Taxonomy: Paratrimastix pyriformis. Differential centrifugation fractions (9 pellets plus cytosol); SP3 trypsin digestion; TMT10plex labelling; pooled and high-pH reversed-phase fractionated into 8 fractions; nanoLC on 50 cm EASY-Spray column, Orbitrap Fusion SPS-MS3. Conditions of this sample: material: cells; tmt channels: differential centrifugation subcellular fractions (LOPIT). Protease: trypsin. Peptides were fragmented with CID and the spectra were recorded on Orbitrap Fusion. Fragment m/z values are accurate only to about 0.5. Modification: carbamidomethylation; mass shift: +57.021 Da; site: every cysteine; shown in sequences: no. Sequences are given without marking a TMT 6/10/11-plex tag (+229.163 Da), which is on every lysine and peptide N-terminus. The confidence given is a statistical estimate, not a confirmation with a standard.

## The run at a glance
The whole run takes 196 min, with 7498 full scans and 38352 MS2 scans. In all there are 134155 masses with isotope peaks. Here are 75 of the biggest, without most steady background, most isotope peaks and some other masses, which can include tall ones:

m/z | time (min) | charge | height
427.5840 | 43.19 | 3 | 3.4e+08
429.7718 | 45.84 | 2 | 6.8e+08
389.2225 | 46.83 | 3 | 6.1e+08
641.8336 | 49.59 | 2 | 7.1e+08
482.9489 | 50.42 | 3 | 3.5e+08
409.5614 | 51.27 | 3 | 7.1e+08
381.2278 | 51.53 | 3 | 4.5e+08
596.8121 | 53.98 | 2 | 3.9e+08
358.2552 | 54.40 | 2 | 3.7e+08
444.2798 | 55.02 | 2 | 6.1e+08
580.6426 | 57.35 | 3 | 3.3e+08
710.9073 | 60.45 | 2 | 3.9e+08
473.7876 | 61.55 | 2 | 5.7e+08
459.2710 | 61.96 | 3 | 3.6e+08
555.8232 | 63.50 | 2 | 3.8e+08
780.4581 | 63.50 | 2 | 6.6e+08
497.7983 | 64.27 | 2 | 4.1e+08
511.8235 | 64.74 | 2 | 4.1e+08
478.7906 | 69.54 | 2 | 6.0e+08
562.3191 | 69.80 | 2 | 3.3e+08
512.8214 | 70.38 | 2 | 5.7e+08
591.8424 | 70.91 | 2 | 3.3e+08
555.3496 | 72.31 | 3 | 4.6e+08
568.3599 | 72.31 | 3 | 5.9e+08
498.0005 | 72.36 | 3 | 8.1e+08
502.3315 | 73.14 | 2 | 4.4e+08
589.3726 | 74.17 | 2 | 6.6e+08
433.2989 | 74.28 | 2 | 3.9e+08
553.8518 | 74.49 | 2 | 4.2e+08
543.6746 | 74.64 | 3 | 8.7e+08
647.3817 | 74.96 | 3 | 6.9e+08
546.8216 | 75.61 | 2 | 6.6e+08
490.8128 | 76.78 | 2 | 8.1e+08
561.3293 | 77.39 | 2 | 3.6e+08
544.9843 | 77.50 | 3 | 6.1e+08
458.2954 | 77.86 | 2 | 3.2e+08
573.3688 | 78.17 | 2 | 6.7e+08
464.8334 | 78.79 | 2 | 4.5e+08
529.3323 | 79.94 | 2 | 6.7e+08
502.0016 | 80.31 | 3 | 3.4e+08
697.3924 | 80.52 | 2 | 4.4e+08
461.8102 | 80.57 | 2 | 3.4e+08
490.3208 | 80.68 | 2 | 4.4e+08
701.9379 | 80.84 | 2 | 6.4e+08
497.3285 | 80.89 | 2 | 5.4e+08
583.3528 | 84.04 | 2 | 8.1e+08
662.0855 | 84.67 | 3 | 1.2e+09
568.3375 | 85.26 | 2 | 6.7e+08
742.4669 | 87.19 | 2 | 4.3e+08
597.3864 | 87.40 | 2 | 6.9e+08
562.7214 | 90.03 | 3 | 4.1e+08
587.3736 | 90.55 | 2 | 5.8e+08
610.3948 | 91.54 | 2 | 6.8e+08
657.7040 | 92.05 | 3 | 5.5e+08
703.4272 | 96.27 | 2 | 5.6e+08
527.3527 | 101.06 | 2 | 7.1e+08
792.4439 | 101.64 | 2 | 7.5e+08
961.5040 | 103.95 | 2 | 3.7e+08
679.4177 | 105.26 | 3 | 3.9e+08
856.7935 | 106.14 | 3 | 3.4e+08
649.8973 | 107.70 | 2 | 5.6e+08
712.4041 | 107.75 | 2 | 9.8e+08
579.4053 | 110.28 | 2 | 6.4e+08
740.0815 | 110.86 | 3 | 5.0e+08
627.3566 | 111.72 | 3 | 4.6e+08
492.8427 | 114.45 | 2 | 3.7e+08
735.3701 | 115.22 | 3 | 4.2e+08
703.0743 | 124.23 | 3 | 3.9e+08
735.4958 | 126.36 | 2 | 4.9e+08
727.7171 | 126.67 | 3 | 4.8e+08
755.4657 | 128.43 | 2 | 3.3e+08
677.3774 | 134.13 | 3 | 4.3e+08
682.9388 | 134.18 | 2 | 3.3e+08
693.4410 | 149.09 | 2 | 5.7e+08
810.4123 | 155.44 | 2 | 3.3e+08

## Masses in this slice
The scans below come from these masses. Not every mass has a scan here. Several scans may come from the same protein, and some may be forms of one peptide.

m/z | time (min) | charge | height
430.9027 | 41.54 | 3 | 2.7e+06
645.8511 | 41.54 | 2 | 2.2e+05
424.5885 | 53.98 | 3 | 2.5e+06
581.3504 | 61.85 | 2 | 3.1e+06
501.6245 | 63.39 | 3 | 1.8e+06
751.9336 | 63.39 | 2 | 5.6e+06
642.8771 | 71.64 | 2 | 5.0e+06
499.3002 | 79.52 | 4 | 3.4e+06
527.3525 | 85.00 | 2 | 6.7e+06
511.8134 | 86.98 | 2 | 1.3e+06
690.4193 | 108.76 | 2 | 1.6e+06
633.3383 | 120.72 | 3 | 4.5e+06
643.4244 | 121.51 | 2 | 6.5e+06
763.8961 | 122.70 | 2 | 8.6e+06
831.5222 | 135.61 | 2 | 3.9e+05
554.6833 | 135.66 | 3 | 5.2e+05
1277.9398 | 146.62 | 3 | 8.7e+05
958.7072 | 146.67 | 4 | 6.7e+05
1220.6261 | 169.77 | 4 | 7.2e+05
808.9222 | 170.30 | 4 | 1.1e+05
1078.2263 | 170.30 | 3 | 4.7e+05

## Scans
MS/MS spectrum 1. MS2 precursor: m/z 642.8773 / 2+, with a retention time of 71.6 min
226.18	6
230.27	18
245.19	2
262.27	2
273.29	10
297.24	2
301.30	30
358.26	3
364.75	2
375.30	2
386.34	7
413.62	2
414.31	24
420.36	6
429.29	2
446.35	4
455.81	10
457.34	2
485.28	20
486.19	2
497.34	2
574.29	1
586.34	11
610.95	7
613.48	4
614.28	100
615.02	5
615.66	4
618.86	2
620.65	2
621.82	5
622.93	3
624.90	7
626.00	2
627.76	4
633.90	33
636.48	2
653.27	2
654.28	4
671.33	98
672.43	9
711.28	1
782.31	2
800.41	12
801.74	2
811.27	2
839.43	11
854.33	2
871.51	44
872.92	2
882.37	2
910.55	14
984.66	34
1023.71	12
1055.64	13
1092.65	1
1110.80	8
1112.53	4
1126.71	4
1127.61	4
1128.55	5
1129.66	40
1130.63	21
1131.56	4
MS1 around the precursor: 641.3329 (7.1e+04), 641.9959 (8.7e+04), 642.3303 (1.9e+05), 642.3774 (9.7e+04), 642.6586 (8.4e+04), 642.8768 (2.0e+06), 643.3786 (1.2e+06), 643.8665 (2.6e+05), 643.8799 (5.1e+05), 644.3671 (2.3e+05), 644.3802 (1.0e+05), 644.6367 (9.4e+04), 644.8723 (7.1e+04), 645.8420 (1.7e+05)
Ions assigned:
| m/z | ion |
|---|---|
| 262.27 | y2 +SR |
| 375.30 | y3 +L |
| 446.35 | y4 +A |
| 671.33 | y6 +PQ |
| 800.41 | y7 +E |
| 871.51 | y8 +A |
| 984.66 | y9 +I |
| 301.30 | b1 +A |
| 414.31 | b2 +I |
| 485.28 | b3 +A |
| 614.28 | b4 +E |
| 839.43 | b6 +PQ |
| 910.55 | b7 +A |
| 1023.71 | b8 +L |
| 1110.80 | b9 +S |
| 245.19 | y2-NH3 |
| 358.26 | y3-NH3 |
| 653.27 | y6-H2O |
| 654.28 | y6-NH3 |
| 273.29 | a1 |
| 386.34 | a2 |
| 457.34 | a3 |
| 586.34 | a4 |
| 633.90 | precursor-H2O^2 |
| 486.19 | b3 iso1 |
| 672.43 | y6 iso1 |
Top hit: AIAEPQALSR (99%)

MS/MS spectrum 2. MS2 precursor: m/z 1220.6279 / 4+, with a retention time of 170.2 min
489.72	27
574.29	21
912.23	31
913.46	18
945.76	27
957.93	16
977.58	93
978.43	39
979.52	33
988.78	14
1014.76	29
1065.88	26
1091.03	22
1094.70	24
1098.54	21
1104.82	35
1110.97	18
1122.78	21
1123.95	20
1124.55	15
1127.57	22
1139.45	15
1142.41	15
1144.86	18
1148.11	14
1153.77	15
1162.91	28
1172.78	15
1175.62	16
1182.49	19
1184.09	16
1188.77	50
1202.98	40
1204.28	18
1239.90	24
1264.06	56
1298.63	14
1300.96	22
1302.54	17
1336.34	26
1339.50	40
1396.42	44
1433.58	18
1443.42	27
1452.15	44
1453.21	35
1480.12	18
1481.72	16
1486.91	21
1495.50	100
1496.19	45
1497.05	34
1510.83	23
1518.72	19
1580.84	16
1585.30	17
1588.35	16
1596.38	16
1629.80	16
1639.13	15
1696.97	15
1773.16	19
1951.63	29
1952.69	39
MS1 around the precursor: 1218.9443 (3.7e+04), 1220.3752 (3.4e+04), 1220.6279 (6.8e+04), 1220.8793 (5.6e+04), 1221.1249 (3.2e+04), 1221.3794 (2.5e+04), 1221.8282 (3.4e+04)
Ions assigned: -
Top hit: unknown

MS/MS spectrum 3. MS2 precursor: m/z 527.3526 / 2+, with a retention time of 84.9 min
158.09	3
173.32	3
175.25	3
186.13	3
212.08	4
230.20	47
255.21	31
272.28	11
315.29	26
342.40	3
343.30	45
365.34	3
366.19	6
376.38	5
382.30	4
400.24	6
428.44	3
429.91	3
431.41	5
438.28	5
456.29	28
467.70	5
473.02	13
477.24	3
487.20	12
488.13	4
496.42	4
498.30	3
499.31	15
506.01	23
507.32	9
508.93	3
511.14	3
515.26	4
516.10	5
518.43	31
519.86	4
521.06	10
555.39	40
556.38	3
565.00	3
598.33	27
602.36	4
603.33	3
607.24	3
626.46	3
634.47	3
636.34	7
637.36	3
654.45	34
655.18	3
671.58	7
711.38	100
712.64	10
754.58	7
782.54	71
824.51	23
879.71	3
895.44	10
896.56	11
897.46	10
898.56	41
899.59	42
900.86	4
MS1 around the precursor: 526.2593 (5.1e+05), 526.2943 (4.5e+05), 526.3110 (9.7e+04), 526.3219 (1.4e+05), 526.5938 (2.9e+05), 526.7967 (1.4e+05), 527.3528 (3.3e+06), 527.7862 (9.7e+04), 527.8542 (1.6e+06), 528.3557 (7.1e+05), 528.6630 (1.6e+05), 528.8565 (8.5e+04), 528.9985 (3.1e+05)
Ions assigned:
| m/z | ion |
|---|---|
| 272.28 | y2 +PR |
| 400.24 | y3 +Q |
| 499.31 | y4 +V |
| 598.33 | y5 +V |
| 711.38 | y6 +L |
| 343.30 | b1 +I |
| 456.29 | b2 +L |
| 555.39 | b3 +V |
| 654.45 | b4 +V |
| 782.54 | b5 +Q |
| 879.71 | b6 +P |
| 158.09 | y1-NH3 |
| 382.30 | y3-H2O |
| 438.28 | b2-H2O |
| 315.29 | a1 |
| 626.46 | a4 |
| 518.43 | precursor-H2O^2 |
| 556.38 | b3 iso1 |
Top hit: ILVVQPR (99%)

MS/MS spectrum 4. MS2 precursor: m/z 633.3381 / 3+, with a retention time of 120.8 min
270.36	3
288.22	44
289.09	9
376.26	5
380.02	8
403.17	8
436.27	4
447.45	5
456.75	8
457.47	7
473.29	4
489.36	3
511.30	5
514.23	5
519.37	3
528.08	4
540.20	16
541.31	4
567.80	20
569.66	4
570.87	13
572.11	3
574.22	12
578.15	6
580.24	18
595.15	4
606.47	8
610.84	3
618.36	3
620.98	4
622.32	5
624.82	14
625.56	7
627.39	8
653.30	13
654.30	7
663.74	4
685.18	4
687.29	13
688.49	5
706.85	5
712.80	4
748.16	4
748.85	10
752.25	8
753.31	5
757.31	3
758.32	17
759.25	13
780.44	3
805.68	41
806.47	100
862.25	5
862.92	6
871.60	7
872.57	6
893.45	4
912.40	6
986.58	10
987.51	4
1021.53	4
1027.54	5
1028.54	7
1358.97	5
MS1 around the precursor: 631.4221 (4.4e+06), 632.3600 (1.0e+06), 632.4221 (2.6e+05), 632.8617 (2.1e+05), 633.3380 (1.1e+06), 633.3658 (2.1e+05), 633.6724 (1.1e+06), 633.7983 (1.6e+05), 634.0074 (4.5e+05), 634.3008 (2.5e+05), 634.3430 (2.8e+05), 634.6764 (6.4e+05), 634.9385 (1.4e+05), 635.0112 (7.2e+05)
Ions assigned:
| m/z | ion |
|---|---|
| 288.22 | y2 +LR |
| 403.17 | y3 +D |
| 540.20 | y4 +H |
| 653.30 | y5 +L |
| 752.25 | y6 +V |
| 912.40 | y7 +C |
| 456.75 | y7^2 |
| 1027.54 | y8 +D |
| 514.23 | y8^2 |
| 570.87 | y9^2 +L |
| 606.47 | y10^2 +A |
| 806.47 | y14^2 |
| 574.22 | b4 |
| 687.29 | b5 +L |
| 758.32 | b6 +A |
| 986.58 | b8 +LD |
| 748.85 | b12^2 |
| 805.68 | b13^2 +D |
| 627.39 | precursor-H2O^3 |
| 541.31 | y4 iso1 |
| 654.30 | y5 iso1 |
| 753.31 | y6 iso1 |
| 987.51 | b8 iso1 |
Top hit: GTGELALDCVLHDLR (99%)

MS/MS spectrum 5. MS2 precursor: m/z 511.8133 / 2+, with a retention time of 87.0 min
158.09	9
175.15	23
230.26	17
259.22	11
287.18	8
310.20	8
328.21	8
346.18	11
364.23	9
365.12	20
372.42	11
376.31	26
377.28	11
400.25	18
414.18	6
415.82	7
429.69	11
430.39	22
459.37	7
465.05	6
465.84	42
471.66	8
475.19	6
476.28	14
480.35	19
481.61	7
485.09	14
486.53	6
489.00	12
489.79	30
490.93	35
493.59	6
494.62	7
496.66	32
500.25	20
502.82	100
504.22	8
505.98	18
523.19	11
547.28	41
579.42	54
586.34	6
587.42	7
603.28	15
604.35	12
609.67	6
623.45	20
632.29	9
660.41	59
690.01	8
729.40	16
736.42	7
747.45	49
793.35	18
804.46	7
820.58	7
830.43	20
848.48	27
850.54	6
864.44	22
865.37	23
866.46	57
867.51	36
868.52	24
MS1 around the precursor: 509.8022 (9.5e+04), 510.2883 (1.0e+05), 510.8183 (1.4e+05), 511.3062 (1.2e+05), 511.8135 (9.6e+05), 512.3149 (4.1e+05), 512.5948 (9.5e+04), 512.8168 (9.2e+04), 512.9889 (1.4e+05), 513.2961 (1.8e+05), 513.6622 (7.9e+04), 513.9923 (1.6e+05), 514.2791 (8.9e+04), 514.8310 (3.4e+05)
Ions assigned:
| m/z | ion |
|---|---|
| 175.15 | y1 +R |
| 476.28 | y4 +LST |
| 623.45 | y5 +F |
| 736.42 | y6 +L |
| 287.18 | b1 +G |
| 400.25 | b2 +L |
| 547.28 | b3 +F |
| 660.41 | b4 +L |
| 747.45 | b5 +S |
| 848.48 | b6 +T |
| 158.09 | y1-NH3 |
| 346.18 | y3-NH3 |
| 729.40 | b5-H2O |
| 830.43 | b6-H2O |
| 259.22 | a1 |
| 372.42 | a2 |
| 820.58 | a6 |
| 502.82 | precursor-H2O^2 |
Top hit: GLFLSTR (99%)

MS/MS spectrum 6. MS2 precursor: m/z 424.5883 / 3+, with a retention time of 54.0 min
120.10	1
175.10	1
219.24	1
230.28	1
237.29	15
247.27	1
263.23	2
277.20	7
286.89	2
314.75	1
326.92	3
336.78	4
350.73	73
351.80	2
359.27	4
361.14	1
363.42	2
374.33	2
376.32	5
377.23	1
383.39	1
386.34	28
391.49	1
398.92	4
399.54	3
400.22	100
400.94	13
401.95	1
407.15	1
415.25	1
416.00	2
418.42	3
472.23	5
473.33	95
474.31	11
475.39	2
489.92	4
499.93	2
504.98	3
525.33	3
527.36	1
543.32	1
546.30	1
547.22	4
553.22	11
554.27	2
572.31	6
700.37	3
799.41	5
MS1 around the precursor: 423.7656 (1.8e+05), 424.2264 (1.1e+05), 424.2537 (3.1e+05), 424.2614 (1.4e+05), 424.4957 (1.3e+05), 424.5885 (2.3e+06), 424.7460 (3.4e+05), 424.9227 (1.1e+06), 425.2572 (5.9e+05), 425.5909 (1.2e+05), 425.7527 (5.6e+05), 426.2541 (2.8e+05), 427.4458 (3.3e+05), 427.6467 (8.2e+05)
Ions assigned:
| m/z | ion |
|---|---|
| 376.32 | y1 +K |
| 473.33 | y2 +P |
| 237.29 | y2^2 |
| 572.31 | y3 +V |
| 286.89 | y3^2 |
| 553.22 | b3 +EGH |
| 277.20 | b3^2 |
| 700.37 | b4 +F |
| 350.73 | b4^2 |
| 799.41 | b5 +V |
| 400.22 | b5^2 |
| 525.33 | a3 |
| 377.23 | y1 iso1 |
| 474.31 | y2 iso1 |
| 554.27 | b3 iso1 |
Top hit: EGHFVPK (99%)

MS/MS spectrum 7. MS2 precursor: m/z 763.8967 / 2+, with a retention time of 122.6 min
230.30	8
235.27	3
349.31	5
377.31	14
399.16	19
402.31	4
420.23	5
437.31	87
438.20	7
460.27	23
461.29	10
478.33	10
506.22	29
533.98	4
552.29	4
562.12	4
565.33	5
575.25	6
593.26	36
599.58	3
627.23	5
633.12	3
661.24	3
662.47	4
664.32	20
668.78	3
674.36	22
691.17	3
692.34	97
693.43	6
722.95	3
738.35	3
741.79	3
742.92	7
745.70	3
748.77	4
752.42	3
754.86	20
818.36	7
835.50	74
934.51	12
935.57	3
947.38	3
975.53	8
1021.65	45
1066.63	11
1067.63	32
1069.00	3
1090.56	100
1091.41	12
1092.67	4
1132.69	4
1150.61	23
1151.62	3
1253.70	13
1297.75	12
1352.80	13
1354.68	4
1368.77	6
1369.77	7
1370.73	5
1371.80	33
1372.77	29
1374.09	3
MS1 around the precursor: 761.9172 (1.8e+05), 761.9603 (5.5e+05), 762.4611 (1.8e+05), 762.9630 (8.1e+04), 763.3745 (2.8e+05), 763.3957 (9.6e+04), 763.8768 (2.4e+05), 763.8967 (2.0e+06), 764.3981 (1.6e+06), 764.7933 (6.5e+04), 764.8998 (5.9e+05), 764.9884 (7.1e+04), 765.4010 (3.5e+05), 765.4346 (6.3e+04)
Ions assigned:
| m/z | ion |
|---|---|
| 437.31 | y3 +YVR |
| 552.29 | y4 +D |
| 738.35 | y5 +W |
| 835.50 | y6 +P |
| 934.51 | y7 +V |
| 1021.65 | y8 +S |
| 1150.61 | y9 +E |
| 377.31 | b1 +F |
| 506.22 | b2 +E |
| 593.26 | b3 +S |
| 692.34 | b4 +V |
| 975.53 | b6 +PW |
| 1090.56 | b7 +D |
| 1253.70 | b8 +Y |
| 1352.80 | b9 +V |
| 420.23 | y3-NH3 |
| 818.36 | y6-NH3 |
| 1132.69 | y9-H2O |
| 674.36 | b4-H2O |
| 349.31 | a1 |
| 478.33 | a2 |
| 565.33 | a3 |
| 664.32 | a4 |
| 754.86 | precursor-H2O^2 |
| 438.20 | y3 iso1 |
| 693.43 | b4 iso1 |
| 935.57 | y7 iso1 |
| 1091.41 | b7 iso1 |
| 1151.62 | y9 iso1 |
Top hit: FESVPWDYVR (99%)

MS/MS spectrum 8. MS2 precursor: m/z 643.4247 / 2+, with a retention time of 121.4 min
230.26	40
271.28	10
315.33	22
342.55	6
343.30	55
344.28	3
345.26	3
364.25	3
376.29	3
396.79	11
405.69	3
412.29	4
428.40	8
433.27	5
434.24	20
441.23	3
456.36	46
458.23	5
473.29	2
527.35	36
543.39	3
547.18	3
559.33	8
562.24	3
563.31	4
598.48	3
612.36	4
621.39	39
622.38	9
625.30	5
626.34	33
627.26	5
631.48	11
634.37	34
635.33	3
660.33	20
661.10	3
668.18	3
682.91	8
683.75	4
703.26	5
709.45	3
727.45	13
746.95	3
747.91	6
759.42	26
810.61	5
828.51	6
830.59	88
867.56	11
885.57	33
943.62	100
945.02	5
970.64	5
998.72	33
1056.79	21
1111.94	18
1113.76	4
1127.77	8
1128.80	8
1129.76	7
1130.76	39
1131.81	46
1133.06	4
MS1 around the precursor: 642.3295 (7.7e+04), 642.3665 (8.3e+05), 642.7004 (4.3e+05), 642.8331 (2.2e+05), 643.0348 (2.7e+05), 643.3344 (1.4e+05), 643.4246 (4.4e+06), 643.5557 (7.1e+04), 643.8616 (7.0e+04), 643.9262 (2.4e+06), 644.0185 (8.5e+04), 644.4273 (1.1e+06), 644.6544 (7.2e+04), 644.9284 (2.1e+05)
Ions assigned:
| m/z | ion |
|---|---|
| 458.23 | y4 |
| 559.33 | y5 +T |
| 660.33 | y6 +T |
| 759.42 | y7 +V |
| 830.59 | y8 +A |
| 943.62 | y9 +I |
| 343.30 | b1 +L |
| 456.36 | b2 +I |
| 527.35 | b3 +A |
| 626.34 | b4 +V |
| 727.45 | b5 +T |
| 828.51 | b6 +T |
| 885.57 | b7 +G |
| 998.72 | b8 +I |
| 1111.94 | b9 +L |
| 441.23 | y4-NH3 |
| 709.45 | b5-H2O |
| 810.61 | b6-H2O |
| 867.56 | b7-H2O |
| 315.33 | a1 |
| 428.40 | a2 |
| 598.48 | a4 |
| 970.64 | a8 |
| 271.28 | y2-NH3 or y5-H2O^2 |
| 634.37 | precursor-H2O^2 |
| 627.26 | b4 iso1 |
Top hit: LIAVTTGILR (99%)

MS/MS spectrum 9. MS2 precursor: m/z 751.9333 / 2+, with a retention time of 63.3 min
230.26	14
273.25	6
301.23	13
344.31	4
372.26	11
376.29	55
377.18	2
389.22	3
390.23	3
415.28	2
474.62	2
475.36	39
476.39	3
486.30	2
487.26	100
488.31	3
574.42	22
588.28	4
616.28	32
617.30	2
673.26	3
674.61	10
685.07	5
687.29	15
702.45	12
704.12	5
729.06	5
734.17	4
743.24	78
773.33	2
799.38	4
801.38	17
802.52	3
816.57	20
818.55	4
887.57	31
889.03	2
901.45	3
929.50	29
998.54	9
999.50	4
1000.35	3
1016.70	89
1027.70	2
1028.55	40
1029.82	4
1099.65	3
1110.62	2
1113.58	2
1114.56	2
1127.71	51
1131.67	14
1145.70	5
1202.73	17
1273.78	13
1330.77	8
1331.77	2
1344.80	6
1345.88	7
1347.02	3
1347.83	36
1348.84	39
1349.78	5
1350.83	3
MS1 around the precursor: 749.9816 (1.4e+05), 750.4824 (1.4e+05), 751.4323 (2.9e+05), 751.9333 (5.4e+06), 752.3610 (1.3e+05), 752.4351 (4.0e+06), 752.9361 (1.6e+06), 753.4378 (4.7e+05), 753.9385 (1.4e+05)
Ions assigned:
| m/z | ion |
|---|---|
| 376.29 | y1 +K |
| 475.36 | y2 +V |
| 574.42 | y3 +V |
| 702.45 | y4 +Q |
| 816.57 | y5 +N |
| 887.57 | y6 +A |
| 1016.70 | y7 +E |
| 1131.67 | y8 +D |
| 1202.73 | y9 +A |
| 301.23 | b1 +A |
| 372.26 | b2 +A |
| 487.26 | b3 +D |
| 616.28 | b4 +E |
| 687.29 | b5 +A |
| 801.38 | b6 +N |
| 929.50 | b7 +Q |
| 1028.55 | b8 +V |
| 1127.71 | b9 +V |
| 998.54 | y7-H2O |
| 1113.58 | y8-H2O |
| 1114.56 | y8-NH3 |
| 1110.62 | b9-NH3 |
| 273.25 | a1 |
| 344.31 | a2 |
| 588.28 | a4 |
| 901.45 | a7 |
| 1099.65 | a9 |
| 743.24 | precursor-H2O^2 |
| 377.18 | y1 iso1 |
| 476.39 | y2 iso1 |
| 488.31 | b3 iso1 |
| 617.30 | b4 iso1 |
| 802.52 | b6 iso1 |
Top hit: AADEANQVVK (99%)

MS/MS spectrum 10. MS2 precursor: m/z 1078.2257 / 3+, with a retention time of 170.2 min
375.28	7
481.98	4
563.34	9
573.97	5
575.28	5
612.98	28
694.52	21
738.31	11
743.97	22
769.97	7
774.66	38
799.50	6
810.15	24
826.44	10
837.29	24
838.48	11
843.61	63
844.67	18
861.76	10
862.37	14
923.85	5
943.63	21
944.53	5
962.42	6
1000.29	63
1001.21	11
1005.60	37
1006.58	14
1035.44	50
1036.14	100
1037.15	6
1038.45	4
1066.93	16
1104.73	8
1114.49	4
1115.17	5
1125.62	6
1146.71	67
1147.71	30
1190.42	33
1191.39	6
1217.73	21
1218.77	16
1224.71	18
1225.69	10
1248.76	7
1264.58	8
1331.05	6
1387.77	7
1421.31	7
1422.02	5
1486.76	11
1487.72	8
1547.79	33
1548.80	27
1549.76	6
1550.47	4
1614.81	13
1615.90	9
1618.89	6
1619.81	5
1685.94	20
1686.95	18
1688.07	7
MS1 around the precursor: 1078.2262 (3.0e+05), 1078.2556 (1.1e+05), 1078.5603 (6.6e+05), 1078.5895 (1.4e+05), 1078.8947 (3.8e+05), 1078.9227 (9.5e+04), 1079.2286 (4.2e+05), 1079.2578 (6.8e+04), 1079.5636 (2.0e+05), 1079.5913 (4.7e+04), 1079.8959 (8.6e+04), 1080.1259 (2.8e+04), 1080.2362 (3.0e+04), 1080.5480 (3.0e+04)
Ions assigned:
| m/z | ion |
|---|---|
| 375.28 | y3 +LSR |
| 738.31 | y6 +YTV |
| 1005.60 | y9 +PAV |
| 1104.73 | y10 +V |
| 1264.58 | y11 +C |
| 1547.79 | y14 +PAD |
| 774.66 | y14^2 |
| 1618.89 | y15 +A |
| 810.15 | y15^2 |
| 923.85 | y17^2 +VQ |
| 1217.73 | y21^2 |
| 799.50 | b5 |
| 962.42 | b6 +Y |
| 1125.62 | b7 +Y |
| 563.34 | b7^2 |
| 1224.71 | b8 +V |
| 612.98 | b8^2 |
| 1387.77 | b9 +Y |
| 694.52 | b9^2 |
| 1486.76 | b10 +V |
| 743.97 | b10^2 |
| 1614.81 | b11 +Q |
| 1685.94 | b12 +A |
| 843.61 | b12^2 |
| 1114.49 | b17^2 |
| 1006.58 | y9 iso1 |
| 1225.69 | b8 iso1 |
| 1487.72 | b10 iso1 |
| 1548.80 | y14 iso1 |
| 1615.90 | b11 iso1 |
| 1619.81 | y15 iso1 |
| 1686.95 | b12 iso1 |
Top hit: LMEPVYYVYVQAPADCVPAVYTVLSR (99%)

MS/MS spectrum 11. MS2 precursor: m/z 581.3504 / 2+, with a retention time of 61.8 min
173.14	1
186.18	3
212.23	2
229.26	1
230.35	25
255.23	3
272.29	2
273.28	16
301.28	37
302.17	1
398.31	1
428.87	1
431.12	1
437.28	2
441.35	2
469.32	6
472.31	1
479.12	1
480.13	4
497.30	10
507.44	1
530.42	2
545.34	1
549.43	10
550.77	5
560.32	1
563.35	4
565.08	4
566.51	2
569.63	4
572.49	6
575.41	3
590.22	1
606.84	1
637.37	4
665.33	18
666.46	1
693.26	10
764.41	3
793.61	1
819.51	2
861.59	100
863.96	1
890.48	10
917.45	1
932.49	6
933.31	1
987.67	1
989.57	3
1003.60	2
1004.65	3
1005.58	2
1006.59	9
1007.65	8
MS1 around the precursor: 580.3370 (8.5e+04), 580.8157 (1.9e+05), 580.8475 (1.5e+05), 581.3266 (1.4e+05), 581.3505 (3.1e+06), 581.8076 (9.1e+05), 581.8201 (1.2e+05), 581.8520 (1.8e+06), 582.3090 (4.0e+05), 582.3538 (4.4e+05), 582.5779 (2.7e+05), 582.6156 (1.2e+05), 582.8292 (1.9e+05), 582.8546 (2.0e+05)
Ions assigned:
| m/z | ion |
|---|---|
| 272.29 | y2 +PR |
| 497.30 | y5 +PGA |
| 693.26 | y7 +PV |
| 764.41 | y8 +A |
| 861.59 | y9 +P |
| 301.28 | b1 +A |
| 469.32 | b3 +PA |
| 665.33 | b5 +PV |
| 890.48 | b8 +PGA |
| 255.23 | y2-NH3 |
| 480.13 | y5-NH3 |
| 273.28 | a1 |
| 441.35 | a3 |
| 637.37 | a5 |
| 572.49 | precursor-H2O^2 |
| 666.46 | b5 iso1 |
Top hit: APAPVPGAPR (99%)

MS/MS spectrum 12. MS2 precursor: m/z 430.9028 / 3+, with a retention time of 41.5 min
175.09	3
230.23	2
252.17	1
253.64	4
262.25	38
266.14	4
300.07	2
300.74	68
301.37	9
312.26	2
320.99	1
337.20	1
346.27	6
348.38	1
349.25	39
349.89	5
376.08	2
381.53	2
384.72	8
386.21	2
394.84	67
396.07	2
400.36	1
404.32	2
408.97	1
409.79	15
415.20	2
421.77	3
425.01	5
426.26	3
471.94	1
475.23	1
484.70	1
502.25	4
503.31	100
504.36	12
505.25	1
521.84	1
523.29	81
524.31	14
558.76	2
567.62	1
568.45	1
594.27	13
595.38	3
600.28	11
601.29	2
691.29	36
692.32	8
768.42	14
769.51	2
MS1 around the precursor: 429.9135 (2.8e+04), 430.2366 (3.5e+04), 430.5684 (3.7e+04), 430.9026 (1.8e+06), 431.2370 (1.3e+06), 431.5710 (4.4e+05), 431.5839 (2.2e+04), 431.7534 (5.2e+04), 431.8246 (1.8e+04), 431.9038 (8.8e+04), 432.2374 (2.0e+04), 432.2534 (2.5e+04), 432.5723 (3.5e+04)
Ions assigned:
| m/z | ion |
|---|---|
| 175.09 | y1 +R |
| 312.26 | y2 +H |
| 426.26 | y3 +N |
| 523.29 | y4 +P |
| 262.25 | y4^2 |
| 594.27 | y5 +A |
| 691.29 | y6 +P |
| 346.27 | y6^2 |
| 394.84 | y7^2 +P |
| 503.31 | b3 +AMA |
| 600.28 | b4 +P |
| 300.74 | b4^2 |
| 349.25 | b5^2 +P |
| 768.42 | b6 +A |
| 384.72 | b6^2 |
| 504.36 | b3 iso1 |
| 524.31 | y4 iso1 |
| 595.38 | y5 iso1 |
| 601.29 | b4 iso1 |
| 692.32 | y6 iso1 |
| 769.51 | b6 iso1 |
Top hit: AMAPPAPNHR (99%)

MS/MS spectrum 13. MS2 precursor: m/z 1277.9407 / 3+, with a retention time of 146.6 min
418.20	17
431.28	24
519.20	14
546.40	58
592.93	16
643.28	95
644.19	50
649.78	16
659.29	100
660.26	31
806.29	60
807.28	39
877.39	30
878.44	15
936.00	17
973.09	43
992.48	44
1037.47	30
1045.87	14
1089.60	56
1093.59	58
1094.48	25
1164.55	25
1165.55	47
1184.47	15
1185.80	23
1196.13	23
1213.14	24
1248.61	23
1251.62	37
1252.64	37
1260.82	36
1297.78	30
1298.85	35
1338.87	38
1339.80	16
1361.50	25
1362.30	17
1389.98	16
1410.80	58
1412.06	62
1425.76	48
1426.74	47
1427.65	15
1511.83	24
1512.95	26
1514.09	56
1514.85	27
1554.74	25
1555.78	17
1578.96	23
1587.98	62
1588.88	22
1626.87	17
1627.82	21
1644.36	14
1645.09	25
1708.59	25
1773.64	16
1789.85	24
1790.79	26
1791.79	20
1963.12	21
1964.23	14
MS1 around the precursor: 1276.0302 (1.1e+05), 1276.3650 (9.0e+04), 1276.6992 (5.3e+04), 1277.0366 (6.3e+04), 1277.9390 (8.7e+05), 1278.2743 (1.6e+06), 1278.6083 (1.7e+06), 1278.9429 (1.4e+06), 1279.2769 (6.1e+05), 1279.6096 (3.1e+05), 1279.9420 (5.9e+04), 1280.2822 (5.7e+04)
Ions assigned:
| m/z | ion |
|---|---|
| 418.20 | y3 +ENR |
| 546.40 | y4 +Q |
| 659.29 | y5 +L |
| 806.29 | y6 +F |
| 877.39 | y7 +A |
| 992.48 | y8 +D |
| 1093.59 | y9 +T |
| 1164.55 | y10 +A |
| 1251.62 | y11 +S |
| 1338.87 | y12 +S |
| 1425.76 | y13 +S |
| 1554.74 | y14 +E |
| 936.00 | y17^2 +QST |
| 431.28 | b2 +SN |
| 643.28 | b4 +PD |
| 1037.47 | b8 |
| 1184.47 | b9 +F |
| 592.93 | b9^2 |
| 1297.78 | b10 +L |
| 1410.80 | b11 +L |
| 1511.83 | b12 +T |
| 1626.87 | b13 +D |
| 1789.85 | b14 +Y |
| 1045.87 | b17^2 +TAQ |
| 1514.09 | b27^2 |
| 644.19 | b4 iso1 |
| 660.26 | y5 iso1 |
| 807.28 | y6 iso1 |
| 878.44 | y7 iso1 |
| 1094.48 | y9 iso1 |
| 1339.80 | y12 iso1 |
| 1426.74 | y13 iso1 |
| 1555.78 | y14 iso1 |
| 1627.82 | b13 iso1 |
| 1790.79 | b14 iso1 |
Top hit: SNPDPPAEFLLTDYTAQSTESSSATDAFLQENR (99%)

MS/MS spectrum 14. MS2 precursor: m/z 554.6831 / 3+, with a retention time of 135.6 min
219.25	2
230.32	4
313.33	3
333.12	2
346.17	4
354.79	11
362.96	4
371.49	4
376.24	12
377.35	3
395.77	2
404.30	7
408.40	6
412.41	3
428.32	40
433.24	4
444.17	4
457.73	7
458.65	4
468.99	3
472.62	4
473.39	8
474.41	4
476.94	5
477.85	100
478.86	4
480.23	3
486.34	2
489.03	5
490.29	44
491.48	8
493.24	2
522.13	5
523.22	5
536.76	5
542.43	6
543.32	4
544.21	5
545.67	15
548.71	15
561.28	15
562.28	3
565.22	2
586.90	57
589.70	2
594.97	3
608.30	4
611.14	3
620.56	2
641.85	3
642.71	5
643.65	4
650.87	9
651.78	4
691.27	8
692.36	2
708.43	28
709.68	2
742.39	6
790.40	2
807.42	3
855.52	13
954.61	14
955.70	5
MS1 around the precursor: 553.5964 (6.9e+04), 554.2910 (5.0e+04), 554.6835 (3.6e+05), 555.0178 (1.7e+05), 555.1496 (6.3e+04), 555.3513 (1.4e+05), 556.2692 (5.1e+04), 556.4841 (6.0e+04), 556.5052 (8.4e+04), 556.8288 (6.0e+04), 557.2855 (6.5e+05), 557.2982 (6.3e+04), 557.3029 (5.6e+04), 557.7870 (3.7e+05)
Ions assigned:
| m/z | ion |
|---|---|
| 376.24 | y1 +K |
| 490.29 | y2 +N |
| 561.28 | y3 +A |
| 708.43 | y4 +F |
| 354.79 | y4^2 |
| 807.42 | y5 +V |
| 742.39 | b6 |
| 855.52 | b7 +L |
| 428.32 | b7^2 |
| 954.61 | b8 +V |
| 477.85 | b8^2 |
| 586.90 | b10^2 +FA |
| 790.40 | y5-NH3 |
| 548.71 | precursor-H2O^3 |
| 377.35 | y1 iso1 |
| 491.48 | y2 iso1 |
| 562.28 | y3 iso1 |
| 955.70 | b8 iso1 |
Top hit: LAGASLLVFANK (99%)

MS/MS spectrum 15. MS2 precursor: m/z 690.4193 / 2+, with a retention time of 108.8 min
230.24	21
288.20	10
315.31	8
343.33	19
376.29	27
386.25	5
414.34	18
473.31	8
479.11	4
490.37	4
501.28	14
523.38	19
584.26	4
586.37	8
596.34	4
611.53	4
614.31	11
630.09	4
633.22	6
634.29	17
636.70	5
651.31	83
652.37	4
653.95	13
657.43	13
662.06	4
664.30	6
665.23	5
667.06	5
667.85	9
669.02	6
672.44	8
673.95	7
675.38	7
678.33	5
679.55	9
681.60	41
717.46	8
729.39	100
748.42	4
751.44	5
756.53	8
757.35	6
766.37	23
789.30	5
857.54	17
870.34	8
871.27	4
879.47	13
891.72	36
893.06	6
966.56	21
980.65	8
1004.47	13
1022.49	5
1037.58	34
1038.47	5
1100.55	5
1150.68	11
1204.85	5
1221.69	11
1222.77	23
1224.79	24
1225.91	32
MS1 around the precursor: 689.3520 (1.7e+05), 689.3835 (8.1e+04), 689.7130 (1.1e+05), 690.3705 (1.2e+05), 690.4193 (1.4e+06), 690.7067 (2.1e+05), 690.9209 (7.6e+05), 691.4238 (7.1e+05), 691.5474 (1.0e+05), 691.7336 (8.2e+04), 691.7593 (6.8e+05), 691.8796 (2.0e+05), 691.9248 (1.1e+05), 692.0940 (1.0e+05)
Ions assigned:
| m/z | ion |
|---|---|
| 376.29 | y1 +K |
| 523.38 | y2 +F |
| 651.31 | y3 +Q |
| 766.37 | y4 +D |
| 879.47 | y5 +L |
| 966.56 | y6 +S |
| 1037.58 | y7 +A |
| 343.33 | b1 +L |
| 414.34 | b2 +A |
| 501.28 | b3 +S |
| 614.31 | b4 +L |
| 729.39 | b5 +D |
| 857.54 | b6 +Q |
| 1004.47 | b7 +F |
| 634.29 | y3-NH3 |
| 748.42 | y4-H2O |
| 596.34 | b4-H2O |
| 315.31 | a1 |
| 386.25 | a2 |
| 473.31 | a3 |
| 586.37 | a4 |
| 681.60 | precursor-H2O^2 |
| 652.37 | y3 iso1 |
| 1038.47 | y7 iso1 |
Top hit: LASLDQFK (99%)

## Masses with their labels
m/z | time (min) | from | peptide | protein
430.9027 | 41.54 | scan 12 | AMAPPAPNHR | ATP-dependent RNA helicase TDRD9 (A0ABQ8U524)
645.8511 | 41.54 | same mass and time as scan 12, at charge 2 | AMAPPAPNHR | ATP-dependent RNA helicase TDRD9 (A0ABQ8U524)
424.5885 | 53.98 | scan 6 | EGHFVPK | Large subunit ribosomal protein L21e (A0ABQ8ULE5)
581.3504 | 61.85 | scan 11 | APAPVPGAPR | ATP-dependent RNA helicase TDRD9 (A0ABQ8U524)
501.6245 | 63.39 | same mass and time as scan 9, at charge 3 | AADEANQVVK | ATP-dependent RNA helicase TDRD9 (A0ABQ8U524)
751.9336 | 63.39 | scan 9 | AADEANQVVK | ATP-dependent RNA helicase TDRD9 (A0ABQ8U524)
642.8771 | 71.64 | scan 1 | AIAEPQALSR | Small nuclear ribonucleoprotein component (A0ABQ8UKZ9)
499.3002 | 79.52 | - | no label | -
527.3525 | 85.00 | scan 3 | ILVVQPR | ATP-dependent RNA helicase TDRD9 (A0ABQ8U524)
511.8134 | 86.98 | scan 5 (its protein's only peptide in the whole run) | GLFLSTR | Uncharacterized protein (A0ABQ8UYL8) (rests on one peptide)
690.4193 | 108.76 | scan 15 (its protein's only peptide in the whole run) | LASLDQFK | DEAD-box ATP-dependent RNA helicase 36 (A0ABQ8UUC5) (rests on one peptide)
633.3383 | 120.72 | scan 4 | GTGELALDCVLHDLR | Small nuclear ribonucleoprotein component (A0ABQ8UKZ9)
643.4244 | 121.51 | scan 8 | LIAVTTGILR | ATP-dependent RNA helicase TDRD9 (A0ABQ8U524)
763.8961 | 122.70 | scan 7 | FESVPWDYVR | ATP-dependent RNA helicase TDRD9 (A0ABQ8U524)
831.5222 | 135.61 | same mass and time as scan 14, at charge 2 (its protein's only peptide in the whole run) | LAGASLLVFANK | Hydroxylamine reductase (A0ABQ8UW65) (rests on one peptide)
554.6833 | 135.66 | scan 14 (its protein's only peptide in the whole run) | LAGASLLVFANK | Hydroxylamine reductase (A0ABQ8UW65) (rests on one peptide)
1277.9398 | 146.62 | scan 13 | SNPDPPAEFLLTDYTAQSTESSSATDAFLQENR | ATP-dependent RNA helicase TDRD9 (A0ABQ8U524)
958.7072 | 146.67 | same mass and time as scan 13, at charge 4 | SNPDPPAEFLLTDYTAQSTESSSATDAFLQENR | ATP-dependent RNA helicase TDRD9 (A0ABQ8U524)
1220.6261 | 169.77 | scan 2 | no label | -
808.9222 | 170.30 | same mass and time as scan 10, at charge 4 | LMEPVYYVYVQAPADCVPAVYTVLSR | Small nuclear ribonucleoprotein component (A0ABQ8UKZ9)
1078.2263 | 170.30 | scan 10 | LMEPVYYVYVQAPADCVPAVYTVLSR | Small nuclear ribonucleoprotein component (A0ABQ8UKZ9)

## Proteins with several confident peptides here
- Scans 1, 4 and 10: 3 peptides of Small nuclear ribonucleoprotein component (PAPYR_3939, A0ABQ8UKZ9). These scans cover residues 678-692, 850-875 and 945-954 of its 995 residues.
- Scans 3, 7, 8, 9, 11, 12 and 13: 7 peptides of ATP-dependent RNA helicase TDRD9 (PAPYR_10848, A0ABQ8U524). These scans cover residues 86-118, 187-203, 242-251, 484-493, 933-942 and 998-1007 of its 1284 residues.